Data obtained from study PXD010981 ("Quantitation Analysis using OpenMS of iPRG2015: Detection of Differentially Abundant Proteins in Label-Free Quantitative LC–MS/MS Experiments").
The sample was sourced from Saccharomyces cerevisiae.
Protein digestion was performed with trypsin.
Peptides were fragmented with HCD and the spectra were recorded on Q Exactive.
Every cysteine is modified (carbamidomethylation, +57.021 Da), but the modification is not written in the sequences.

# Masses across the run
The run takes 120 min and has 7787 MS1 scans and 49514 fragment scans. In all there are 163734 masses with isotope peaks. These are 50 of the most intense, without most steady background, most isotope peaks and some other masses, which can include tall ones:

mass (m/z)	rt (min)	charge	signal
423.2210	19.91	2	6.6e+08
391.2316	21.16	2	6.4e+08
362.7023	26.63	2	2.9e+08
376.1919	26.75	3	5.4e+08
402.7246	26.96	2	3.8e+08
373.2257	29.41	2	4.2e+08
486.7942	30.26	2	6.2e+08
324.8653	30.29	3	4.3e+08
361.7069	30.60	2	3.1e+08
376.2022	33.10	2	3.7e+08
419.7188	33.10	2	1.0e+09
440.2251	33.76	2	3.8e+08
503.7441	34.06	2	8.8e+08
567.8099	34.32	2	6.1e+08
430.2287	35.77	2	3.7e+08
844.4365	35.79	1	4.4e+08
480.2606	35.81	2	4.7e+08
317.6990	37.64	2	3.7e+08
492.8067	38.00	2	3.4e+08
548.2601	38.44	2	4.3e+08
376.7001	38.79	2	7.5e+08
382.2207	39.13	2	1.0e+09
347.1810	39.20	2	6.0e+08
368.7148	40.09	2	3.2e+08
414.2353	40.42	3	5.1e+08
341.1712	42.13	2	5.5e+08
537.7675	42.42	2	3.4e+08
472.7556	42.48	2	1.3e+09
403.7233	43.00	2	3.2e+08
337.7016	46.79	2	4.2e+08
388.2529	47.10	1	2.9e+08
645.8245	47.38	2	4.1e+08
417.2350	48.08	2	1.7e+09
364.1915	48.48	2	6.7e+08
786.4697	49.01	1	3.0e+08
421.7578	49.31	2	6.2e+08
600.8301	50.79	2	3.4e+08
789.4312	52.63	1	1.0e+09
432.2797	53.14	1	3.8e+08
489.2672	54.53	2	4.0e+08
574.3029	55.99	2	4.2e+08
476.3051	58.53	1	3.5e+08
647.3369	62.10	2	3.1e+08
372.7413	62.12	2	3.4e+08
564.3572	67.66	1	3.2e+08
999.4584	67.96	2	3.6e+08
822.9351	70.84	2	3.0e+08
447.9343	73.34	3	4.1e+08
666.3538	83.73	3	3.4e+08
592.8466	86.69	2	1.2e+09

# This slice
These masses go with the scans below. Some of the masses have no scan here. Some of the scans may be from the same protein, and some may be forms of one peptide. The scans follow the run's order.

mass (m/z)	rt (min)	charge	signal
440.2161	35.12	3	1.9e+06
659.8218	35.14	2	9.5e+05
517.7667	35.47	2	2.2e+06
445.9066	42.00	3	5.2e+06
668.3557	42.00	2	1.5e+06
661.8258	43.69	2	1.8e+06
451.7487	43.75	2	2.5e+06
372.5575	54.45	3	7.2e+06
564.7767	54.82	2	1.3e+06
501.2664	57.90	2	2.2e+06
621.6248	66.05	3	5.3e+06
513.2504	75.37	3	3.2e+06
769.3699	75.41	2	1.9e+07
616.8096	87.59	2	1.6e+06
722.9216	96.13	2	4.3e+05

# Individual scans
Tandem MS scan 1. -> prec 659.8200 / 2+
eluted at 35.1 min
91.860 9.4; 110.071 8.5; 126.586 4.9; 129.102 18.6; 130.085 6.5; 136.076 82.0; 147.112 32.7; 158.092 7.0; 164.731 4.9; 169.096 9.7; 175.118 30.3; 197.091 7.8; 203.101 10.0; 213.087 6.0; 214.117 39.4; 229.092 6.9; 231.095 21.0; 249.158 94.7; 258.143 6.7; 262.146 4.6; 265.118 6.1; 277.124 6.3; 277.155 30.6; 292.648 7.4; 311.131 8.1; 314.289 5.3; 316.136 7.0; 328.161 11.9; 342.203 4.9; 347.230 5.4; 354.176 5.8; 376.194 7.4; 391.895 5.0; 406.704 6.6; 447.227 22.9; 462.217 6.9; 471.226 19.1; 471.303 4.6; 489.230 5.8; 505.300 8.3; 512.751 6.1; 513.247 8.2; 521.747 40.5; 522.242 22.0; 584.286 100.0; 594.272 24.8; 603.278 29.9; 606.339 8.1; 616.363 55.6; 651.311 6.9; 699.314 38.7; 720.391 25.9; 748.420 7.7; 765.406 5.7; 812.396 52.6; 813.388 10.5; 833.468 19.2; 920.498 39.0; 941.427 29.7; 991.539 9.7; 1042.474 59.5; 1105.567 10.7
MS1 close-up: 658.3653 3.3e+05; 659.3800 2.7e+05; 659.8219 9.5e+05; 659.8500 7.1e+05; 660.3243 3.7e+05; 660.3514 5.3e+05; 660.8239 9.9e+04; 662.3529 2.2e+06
Explained peaks:
175.118: y1 +R
262.146: y2 +S
376.194: y3 +N
447.227: y4 +A
584.286: y5 +H
292.648: y5++
699.314: y6 +D
812.396: y7 +L
406.704: y7++
941.427: y8 +E
471.226: y8++
1042.474: y9 +T
521.747: y9++
603.278: y10++ +Y
277.155: b2 +IY
158.092: y1-NH3
462.217: y8-H2O++
512.751: y9-H2O++
594.272: y10-H2O++
489.230: b4-H2O
249.158: a2
651.311: prec-NH3++
203.101: internal TE-CO
213.087: internal TE-H2O
231.095: internal TE
265.118: internal YT
110.071: imm H
136.076: imm Y
Top candidate: IYTELDHANSR
How sure: 0.99
Alternative assignments: nothing close

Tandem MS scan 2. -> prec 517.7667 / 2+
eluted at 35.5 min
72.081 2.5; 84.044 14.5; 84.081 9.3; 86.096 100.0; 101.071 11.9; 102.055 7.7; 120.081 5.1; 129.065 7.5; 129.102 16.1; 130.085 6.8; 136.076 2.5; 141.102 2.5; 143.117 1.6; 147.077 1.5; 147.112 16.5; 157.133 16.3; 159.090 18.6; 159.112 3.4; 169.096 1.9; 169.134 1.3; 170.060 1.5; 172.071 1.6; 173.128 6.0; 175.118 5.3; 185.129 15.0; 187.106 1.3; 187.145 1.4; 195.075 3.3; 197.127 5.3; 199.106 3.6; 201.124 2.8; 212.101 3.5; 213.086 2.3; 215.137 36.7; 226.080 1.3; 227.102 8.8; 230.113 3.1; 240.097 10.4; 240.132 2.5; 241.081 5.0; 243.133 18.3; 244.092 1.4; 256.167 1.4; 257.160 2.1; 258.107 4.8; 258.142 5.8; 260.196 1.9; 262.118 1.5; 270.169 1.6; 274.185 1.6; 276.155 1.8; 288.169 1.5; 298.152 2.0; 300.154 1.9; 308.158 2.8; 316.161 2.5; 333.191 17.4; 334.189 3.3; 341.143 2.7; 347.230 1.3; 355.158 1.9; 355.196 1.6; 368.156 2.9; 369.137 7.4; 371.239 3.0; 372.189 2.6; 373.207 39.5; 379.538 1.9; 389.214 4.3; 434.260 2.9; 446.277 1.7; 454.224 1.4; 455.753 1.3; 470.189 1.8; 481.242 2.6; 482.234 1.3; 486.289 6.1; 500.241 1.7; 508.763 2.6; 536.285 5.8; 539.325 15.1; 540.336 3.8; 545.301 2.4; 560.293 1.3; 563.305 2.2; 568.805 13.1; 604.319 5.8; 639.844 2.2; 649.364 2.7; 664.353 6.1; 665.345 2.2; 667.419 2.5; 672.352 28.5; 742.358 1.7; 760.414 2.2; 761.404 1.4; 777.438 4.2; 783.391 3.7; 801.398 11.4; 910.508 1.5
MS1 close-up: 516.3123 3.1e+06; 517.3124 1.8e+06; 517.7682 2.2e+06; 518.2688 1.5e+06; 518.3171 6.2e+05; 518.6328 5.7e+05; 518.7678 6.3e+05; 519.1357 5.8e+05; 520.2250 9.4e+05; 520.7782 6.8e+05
Explained peaks:
147.112: y1 +K
260.196: y2 +I
347.230: y3 +S
434.260: y4 +S
563.305: y5 +E
664.353: y6 +T
777.438: y7 +L
389.214: y7++
258.107: b2 +EQ
129.102: y1-H2O
130.085: y1-NH3
545.301: y5-H2O
760.414: y7-NH3
240.097: b2-H2O
241.081: b2-NH3
454.224: b4-H2O
102.055: a1
230.113: a2
508.763: prec-H2O++
84.044: imm E-H2O
84.081: imm K-NH3
86.096: imm L/I
101.071: imm Q
Top candidate: EQLTESSIK
How sure: 0.90
Alternative assignments: QEQIFNQK, 0.05
More than one sequence is compatible with the scan.

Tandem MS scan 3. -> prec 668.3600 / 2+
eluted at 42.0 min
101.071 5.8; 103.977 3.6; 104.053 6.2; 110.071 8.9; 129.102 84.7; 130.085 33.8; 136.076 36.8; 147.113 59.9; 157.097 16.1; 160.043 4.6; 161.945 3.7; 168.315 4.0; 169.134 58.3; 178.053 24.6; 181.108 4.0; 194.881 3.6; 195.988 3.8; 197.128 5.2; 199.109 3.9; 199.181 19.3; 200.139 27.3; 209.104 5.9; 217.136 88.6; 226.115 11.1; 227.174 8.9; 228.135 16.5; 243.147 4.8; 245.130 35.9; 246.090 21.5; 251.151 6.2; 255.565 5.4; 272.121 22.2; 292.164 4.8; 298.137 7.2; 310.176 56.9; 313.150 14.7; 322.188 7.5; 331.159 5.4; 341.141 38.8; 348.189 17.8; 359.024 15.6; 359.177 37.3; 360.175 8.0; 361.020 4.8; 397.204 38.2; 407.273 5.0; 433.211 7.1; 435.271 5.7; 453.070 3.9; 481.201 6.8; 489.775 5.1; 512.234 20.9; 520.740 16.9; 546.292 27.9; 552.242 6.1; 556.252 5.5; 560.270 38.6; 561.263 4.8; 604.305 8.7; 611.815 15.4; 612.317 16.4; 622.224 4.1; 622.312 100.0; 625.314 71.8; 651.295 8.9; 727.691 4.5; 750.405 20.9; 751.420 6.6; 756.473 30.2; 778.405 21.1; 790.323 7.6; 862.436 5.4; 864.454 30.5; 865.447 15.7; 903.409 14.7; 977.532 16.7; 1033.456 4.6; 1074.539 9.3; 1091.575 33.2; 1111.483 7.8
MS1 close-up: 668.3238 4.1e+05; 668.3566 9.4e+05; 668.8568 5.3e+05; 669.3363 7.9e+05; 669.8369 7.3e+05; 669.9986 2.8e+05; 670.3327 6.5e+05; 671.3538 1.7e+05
Explained peaks:
147.113: y1 +K
310.176: y2 +Y
622.312: y5 +PSQ
750.405: y6 +K
864.454: y7 +N
977.532: y8 +L
1091.575: y9 +N
546.292: y9++
611.815: y10++ +M
245.130: b2 +IM
359.177: b3 +N
129.102: y1-H2O
130.085: y1-NH3
292.164: y2-H2O
604.305: y5-H2O
1074.539: y9-NH3
217.136: a2
200.139: internal NL-CO
228.135: internal NL
246.090: internal MN
313.150: internal PSQ
101.071: imm Q
104.053: imm M
136.076: imm Y
612.317: y10++ M+1
Top candidate: IMNLNKPSQYK
How sure: 0.90
Alternative assignments: nothing close

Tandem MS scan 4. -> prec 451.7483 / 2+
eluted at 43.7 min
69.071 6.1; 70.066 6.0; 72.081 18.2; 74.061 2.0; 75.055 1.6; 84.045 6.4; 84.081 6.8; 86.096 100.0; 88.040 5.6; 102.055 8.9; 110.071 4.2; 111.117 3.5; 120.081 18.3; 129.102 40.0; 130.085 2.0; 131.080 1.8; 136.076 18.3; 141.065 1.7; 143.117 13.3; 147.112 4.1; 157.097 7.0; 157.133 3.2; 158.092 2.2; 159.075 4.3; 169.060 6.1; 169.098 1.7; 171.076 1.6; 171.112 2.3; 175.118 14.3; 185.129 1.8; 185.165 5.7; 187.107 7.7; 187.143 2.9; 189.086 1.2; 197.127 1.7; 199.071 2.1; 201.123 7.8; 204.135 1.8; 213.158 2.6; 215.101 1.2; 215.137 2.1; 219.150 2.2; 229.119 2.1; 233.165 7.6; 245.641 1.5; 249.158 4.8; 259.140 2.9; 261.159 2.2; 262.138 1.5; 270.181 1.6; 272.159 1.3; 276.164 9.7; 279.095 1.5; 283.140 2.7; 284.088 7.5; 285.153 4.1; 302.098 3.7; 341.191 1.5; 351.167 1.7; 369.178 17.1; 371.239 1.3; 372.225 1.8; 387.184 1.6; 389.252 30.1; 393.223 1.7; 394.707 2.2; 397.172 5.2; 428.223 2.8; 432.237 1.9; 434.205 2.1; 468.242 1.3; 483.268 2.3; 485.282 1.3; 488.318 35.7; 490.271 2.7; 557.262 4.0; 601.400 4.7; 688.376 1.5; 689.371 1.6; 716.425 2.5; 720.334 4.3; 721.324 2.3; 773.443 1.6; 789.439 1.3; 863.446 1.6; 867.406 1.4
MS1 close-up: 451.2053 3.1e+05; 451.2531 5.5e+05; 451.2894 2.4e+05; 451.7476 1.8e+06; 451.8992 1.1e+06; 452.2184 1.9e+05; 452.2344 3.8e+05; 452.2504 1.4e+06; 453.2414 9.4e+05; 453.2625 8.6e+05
Explained peaks:
175.118: y1 +R
276.164: y2 +T
389.252: y3 +L
488.318: y4 +V
601.400: y5 +I
716.425: y6 +D
773.443: y7 +G
302.098: b3 +EGD
158.092: y1-NH3
259.140: y2-NH3
371.239: y3-H2O
372.225: y3-NH3
169.060: b2-H2O
284.088: b3-H2O
397.172: b4-H2O
102.055: a1
159.075: a2
185.165: internal IV-CO
187.143: internal LT-CO
197.127: internal LT-H2O
201.123: internal DI-CO
213.158: internal IV
215.137: internal LT
229.119: internal DI
72.081: imm V
74.061: imm T
84.045: imm E-H2O
86.096: imm L/I
88.040: imm D
Top candidate: EGDIVLTR
How sure: 0.99
Alternative assignments: nothing close

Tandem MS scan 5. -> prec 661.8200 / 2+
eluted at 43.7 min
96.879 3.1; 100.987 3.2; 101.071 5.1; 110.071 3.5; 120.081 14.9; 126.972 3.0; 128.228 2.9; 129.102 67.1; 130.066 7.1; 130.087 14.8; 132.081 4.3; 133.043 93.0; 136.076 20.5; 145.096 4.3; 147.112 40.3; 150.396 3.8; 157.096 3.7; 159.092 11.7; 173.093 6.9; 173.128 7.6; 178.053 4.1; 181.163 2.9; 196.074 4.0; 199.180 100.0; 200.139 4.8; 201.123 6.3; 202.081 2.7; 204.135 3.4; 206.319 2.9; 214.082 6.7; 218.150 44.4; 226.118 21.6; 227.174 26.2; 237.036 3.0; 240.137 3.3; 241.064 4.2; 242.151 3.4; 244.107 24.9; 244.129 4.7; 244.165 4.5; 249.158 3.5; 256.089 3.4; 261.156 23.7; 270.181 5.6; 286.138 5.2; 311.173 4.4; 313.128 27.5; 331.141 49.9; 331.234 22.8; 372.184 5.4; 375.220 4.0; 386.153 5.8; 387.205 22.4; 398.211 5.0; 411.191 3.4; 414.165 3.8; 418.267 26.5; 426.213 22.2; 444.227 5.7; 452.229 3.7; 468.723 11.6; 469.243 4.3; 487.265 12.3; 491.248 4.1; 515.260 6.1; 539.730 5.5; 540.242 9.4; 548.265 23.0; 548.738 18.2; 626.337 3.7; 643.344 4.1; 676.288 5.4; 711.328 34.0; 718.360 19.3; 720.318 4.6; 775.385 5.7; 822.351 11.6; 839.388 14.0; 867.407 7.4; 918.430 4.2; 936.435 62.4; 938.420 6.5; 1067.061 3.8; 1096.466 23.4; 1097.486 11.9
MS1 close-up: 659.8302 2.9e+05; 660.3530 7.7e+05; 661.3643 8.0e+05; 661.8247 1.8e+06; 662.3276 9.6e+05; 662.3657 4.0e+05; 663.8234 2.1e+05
Explained peaks:
147.112: y1 +K
261.156: y2 +N
491.248: y4 +TE
548.265: y5 +G
711.328: y6 +Y
839.388: y7 +Q
936.435: y8 +P
468.723: y8++
1096.466: y9 +C
548.738: y9++
227.174: b2 +LI
387.205: b3 +C
775.385: b6 +PQY
129.102: y1-H2O
130.087: y1-NH3
244.129: y2-NH3
372.184: y3-H2O
822.351: y7-NH3
411.191: y7-H2O++
918.430: y8-H2O
539.730: y9-H2O++
199.180: a2
226.118: internal PQ
676.288: internal PQYGTE
101.071: imm Q
133.043: imm C(cam)
136.076: imm Y
Top candidate: LICPQYGTENK
How sure: 0.99
Alternative assignments: nothing close

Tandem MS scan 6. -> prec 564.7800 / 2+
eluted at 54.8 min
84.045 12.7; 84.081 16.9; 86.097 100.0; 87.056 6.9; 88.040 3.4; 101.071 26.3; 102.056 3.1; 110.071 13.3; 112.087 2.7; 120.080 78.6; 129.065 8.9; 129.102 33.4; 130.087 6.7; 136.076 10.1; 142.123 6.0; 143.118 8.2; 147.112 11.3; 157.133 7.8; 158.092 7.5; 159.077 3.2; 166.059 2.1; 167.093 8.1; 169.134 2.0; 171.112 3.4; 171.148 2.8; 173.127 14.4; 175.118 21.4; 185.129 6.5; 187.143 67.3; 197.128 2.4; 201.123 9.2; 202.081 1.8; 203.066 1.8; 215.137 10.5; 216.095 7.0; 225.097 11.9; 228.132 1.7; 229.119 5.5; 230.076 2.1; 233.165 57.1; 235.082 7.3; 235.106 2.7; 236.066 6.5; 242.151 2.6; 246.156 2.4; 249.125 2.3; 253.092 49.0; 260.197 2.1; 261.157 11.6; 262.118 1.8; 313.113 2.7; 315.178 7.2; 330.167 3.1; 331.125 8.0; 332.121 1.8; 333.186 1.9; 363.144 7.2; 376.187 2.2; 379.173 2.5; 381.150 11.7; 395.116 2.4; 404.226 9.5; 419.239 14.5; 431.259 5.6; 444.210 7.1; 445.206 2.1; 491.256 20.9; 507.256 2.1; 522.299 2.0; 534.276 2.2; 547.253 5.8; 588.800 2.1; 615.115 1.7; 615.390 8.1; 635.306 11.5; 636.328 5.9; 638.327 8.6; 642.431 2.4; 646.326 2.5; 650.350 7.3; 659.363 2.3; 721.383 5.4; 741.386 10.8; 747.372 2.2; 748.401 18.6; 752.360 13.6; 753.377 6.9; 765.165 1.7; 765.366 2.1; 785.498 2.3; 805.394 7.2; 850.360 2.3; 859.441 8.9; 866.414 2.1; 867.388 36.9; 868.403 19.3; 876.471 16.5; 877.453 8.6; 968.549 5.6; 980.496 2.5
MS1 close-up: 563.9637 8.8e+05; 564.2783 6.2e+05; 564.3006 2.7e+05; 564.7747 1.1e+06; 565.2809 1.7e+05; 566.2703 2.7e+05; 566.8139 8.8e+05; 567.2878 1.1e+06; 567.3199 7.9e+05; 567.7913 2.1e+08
Explained peaks:
175.118: y1 +R
419.239: y3 +ML
534.276: y4 +D
635.306: y5 +T
748.401: y6 +I
876.471: y7 +Q
507.256: y8++ +H
253.092: b2 +DH
381.150: b3 +Q
158.092: y1-NH3
859.441: y7-NH3
235.082: b2-H2O
363.144: b3-H2O
88.040: a1
225.097: a2
330.167: internal ITD
84.045: imm Q-NH3
86.097: imm L/I
101.071: imm Q
110.071: imm H
112.087: imm R-NH3
Top candidate: DHQITDMLR
How sure: 0.90
Alternative assignments: nothing close

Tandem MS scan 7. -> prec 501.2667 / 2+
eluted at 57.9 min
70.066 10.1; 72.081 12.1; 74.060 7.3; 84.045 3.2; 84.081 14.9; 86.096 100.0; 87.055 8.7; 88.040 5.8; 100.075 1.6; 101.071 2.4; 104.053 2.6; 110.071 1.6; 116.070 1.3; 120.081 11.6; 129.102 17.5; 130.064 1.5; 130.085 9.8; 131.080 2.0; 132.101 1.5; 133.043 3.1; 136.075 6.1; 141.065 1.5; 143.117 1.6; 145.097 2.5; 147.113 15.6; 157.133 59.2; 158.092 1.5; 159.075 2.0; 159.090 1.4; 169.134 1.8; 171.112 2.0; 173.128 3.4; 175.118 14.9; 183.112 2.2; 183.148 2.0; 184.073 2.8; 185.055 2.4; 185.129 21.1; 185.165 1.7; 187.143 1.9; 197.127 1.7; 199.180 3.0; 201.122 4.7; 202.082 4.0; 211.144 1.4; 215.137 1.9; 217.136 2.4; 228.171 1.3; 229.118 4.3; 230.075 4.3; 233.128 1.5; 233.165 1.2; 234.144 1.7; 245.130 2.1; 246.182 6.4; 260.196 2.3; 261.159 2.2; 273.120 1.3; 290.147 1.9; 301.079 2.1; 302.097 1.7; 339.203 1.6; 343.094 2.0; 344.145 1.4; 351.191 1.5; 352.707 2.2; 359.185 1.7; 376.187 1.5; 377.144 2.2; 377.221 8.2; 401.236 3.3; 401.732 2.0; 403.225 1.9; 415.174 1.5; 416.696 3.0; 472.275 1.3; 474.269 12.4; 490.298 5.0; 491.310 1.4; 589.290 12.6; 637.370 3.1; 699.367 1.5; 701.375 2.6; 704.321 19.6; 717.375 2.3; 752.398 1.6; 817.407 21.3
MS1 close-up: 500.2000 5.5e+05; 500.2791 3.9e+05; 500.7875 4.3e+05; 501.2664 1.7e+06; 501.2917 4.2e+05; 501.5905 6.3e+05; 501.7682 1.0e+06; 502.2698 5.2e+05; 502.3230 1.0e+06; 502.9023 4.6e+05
Explained peaks:
175.118: y1 +R
290.147: y2 +D
403.225: y3 +L
474.269: y4 +A
589.290: y5 +D
704.321: y6 +D
817.407: y7 +I
185.129: b2 +AI
158.092: y1-NH3
273.120: y2-NH3
344.145: y6-NH3++
157.133: a2
201.122: internal ID-CO
229.118: internal ID
302.097: internal DDA
86.096: imm L/I
88.040: imm D
Top candidate: AIIDDALDR
How sure: 0.99
Alternative assignments: nothing close

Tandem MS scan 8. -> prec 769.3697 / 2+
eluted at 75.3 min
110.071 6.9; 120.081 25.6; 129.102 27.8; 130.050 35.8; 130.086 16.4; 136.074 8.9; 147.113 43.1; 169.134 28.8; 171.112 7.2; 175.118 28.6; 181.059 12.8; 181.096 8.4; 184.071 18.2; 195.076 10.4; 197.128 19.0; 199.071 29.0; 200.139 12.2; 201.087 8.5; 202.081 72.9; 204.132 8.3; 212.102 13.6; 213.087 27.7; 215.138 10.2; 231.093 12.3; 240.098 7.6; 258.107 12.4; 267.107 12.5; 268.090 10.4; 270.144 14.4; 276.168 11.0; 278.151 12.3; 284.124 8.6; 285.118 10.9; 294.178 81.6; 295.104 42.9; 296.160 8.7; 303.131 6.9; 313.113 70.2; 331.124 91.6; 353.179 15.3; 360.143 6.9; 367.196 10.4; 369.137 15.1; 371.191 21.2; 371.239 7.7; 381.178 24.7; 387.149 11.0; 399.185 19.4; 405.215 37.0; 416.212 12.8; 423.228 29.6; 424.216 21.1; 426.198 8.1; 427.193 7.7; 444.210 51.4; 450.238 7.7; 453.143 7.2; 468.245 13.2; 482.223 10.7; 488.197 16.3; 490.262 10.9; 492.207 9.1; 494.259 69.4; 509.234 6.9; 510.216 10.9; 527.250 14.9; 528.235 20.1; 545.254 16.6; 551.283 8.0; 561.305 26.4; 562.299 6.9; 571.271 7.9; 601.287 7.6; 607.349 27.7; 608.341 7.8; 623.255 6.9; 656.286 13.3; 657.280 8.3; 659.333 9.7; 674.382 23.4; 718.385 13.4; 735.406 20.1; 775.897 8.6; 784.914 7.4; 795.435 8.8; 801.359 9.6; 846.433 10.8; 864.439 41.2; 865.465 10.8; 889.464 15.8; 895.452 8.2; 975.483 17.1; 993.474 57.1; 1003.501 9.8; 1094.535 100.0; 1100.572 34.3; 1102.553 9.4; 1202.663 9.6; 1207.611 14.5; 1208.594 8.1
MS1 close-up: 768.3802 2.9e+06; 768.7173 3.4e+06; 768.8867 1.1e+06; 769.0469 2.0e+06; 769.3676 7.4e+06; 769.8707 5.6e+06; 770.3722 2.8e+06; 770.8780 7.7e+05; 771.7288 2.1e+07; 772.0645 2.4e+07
Explained peaks:
147.113: y1 +K
294.178: y2 +F
423.228: y3 +E
494.259: y4 +A
607.349: y5 +I
735.406: y6 +Q
864.439: y7 +E
993.474: y8 +E
1094.535: y9 +T
1207.611: y10 +L
130.050: b1 +[Acetyl]-S
331.124: b3 +SN
444.210: b4 +L
545.254: b5 +T
129.102: y1-H2O
130.086: y1-NH3
276.168: y2-H2O
405.215: y3-H2O
718.385: y6-NH3
846.433: y7-H2O
424.216: y7-NH3++
975.483: y8-H2O
199.071: b2-H2O
313.113: b3-H2O
426.198: b4-H2O
527.250: b5-H2O
528.235: b5-NH3
656.286: b6-H2O
657.280: b6-NH3
303.131: a3
416.212: a4
184.071: internal SN-H2O
197.128: internal LT-H2O
201.087: internal AE
202.081: internal SN
215.138: internal LT
240.098: internal EQ-H2O
258.107: internal EQ
353.179: internal EQI-H2O
369.137: internal EEQ-H2O
371.191: internal EQI
387.149: internal EEQ
488.197: internal TEEQ
120.081: imm F
Top candidate: [Acetyl]-SSNLTEEQIAEFK
How sure: 0.99
Alternative assignments: nothing close

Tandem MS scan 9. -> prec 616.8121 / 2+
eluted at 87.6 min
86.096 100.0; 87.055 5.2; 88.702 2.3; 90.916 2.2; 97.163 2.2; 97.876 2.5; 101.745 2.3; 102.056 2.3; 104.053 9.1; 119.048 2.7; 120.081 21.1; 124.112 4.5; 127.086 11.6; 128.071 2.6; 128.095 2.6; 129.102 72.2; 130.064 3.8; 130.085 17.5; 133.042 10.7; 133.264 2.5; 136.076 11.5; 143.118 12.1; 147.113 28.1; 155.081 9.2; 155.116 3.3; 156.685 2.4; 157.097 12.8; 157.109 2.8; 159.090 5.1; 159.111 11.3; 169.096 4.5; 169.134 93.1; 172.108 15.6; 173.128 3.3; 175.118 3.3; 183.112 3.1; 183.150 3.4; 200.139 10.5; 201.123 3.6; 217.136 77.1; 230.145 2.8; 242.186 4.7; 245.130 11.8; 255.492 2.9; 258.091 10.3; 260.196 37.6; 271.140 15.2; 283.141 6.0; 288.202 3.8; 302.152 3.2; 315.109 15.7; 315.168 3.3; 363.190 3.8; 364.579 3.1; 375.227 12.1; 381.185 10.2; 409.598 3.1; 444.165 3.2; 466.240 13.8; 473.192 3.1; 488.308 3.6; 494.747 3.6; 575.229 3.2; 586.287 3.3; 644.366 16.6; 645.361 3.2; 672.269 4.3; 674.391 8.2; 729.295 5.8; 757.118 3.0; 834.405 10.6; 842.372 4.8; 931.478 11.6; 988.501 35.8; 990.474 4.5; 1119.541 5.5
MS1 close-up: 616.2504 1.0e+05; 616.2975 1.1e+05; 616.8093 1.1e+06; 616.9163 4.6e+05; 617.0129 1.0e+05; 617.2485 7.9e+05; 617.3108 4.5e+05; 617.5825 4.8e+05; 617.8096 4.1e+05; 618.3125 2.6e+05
Explained peaks:
147.113: y1 +K
260.196: y2 +I
375.227: y3 +D
488.308: y4 +L
674.391: y5 +W
834.405: y6 +C
931.478: y7 +P
466.240: y7++
988.501: y8 +G
494.747: y8++
1119.541: y9 +M
245.130: b2 +IM
302.152: b3 +G
129.102: y1-H2O
130.085: y1-NH3
242.186: y2-H2O
217.136: a2
127.086: internal GP-CO
155.081: internal GP
258.091: internal PC
315.109: internal GPC
575.229: internal CWLD
86.096: imm L/I
104.053: imm M
133.042: imm C(cam)
159.090: imm W
Top candidate: IMGPCWLDIK
How sure: 0.99
Alternative assignments: nothing close

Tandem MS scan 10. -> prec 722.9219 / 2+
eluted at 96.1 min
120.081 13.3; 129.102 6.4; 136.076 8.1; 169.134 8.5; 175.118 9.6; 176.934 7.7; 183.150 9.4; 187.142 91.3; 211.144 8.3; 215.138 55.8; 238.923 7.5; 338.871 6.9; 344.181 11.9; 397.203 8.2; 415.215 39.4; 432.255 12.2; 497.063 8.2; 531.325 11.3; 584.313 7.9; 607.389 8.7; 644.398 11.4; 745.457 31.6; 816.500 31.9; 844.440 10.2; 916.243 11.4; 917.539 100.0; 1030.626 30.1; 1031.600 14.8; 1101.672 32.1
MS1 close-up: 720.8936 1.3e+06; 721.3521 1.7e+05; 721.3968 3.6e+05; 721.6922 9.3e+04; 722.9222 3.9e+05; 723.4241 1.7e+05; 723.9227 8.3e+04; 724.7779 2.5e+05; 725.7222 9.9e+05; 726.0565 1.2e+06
Explained peaks:
175.118: y1 +R
432.255: y4 +GTV
531.325: y5 +V
644.398: y6 +L
745.457: y7 +T
816.500: y8 +A
917.539: y9 +T
1030.626: y10 +I
1101.672: y11 +A
215.138: b2 +TL
344.181: b3 +E
415.215: b4 +A
397.203: b4-H2O
187.142: a2
Top candidate: TLEAITATLVGTVR
How sure: 0.99
Alternative assignments: nothing close

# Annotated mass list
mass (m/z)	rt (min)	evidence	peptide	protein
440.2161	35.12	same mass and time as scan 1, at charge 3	IYTELDHANSR	ERG8
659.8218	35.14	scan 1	IYTELDHANSR	ERG8
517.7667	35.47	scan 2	EQLTESSIK	POL1
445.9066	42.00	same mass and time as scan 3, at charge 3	IMNLNKPSQYK	TY2B-C (or a close relative)
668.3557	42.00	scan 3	IMNLNKPSQYK	TY2B-C (or a close relative)
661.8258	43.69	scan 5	LICPQYGTENK	CSL4
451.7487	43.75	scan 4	EGDIVLTR	CSL4
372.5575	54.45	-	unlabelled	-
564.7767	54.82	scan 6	DHQITDMLR	POL1
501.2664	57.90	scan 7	AIIDDALDR	MET12
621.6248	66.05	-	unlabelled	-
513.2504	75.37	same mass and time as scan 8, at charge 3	[Acetyl]-SSNLTEEQIAEFK	CMD1
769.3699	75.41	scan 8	[Acetyl]-SSNLTEEQIAEFK	CMD1
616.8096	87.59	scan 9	IMGPCWLDIK	POL1
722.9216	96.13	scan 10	TLEAITATLVGTVR	CSL4

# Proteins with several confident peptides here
- Scans 2, 6 and 9: 3 peptides of DNA polymerase alpha catalytic subunit A (POL1, P13382). These scans cover residues 107-115, 491-500 and 1420-1428 of its 1468 residues.
- Scans 4, 5 and 10: 3 peptides of Exosome complex component CSL4 (CSL4, P53859). These scans cover residues 16-26, 52-65 and 135-142 of its 292 residues.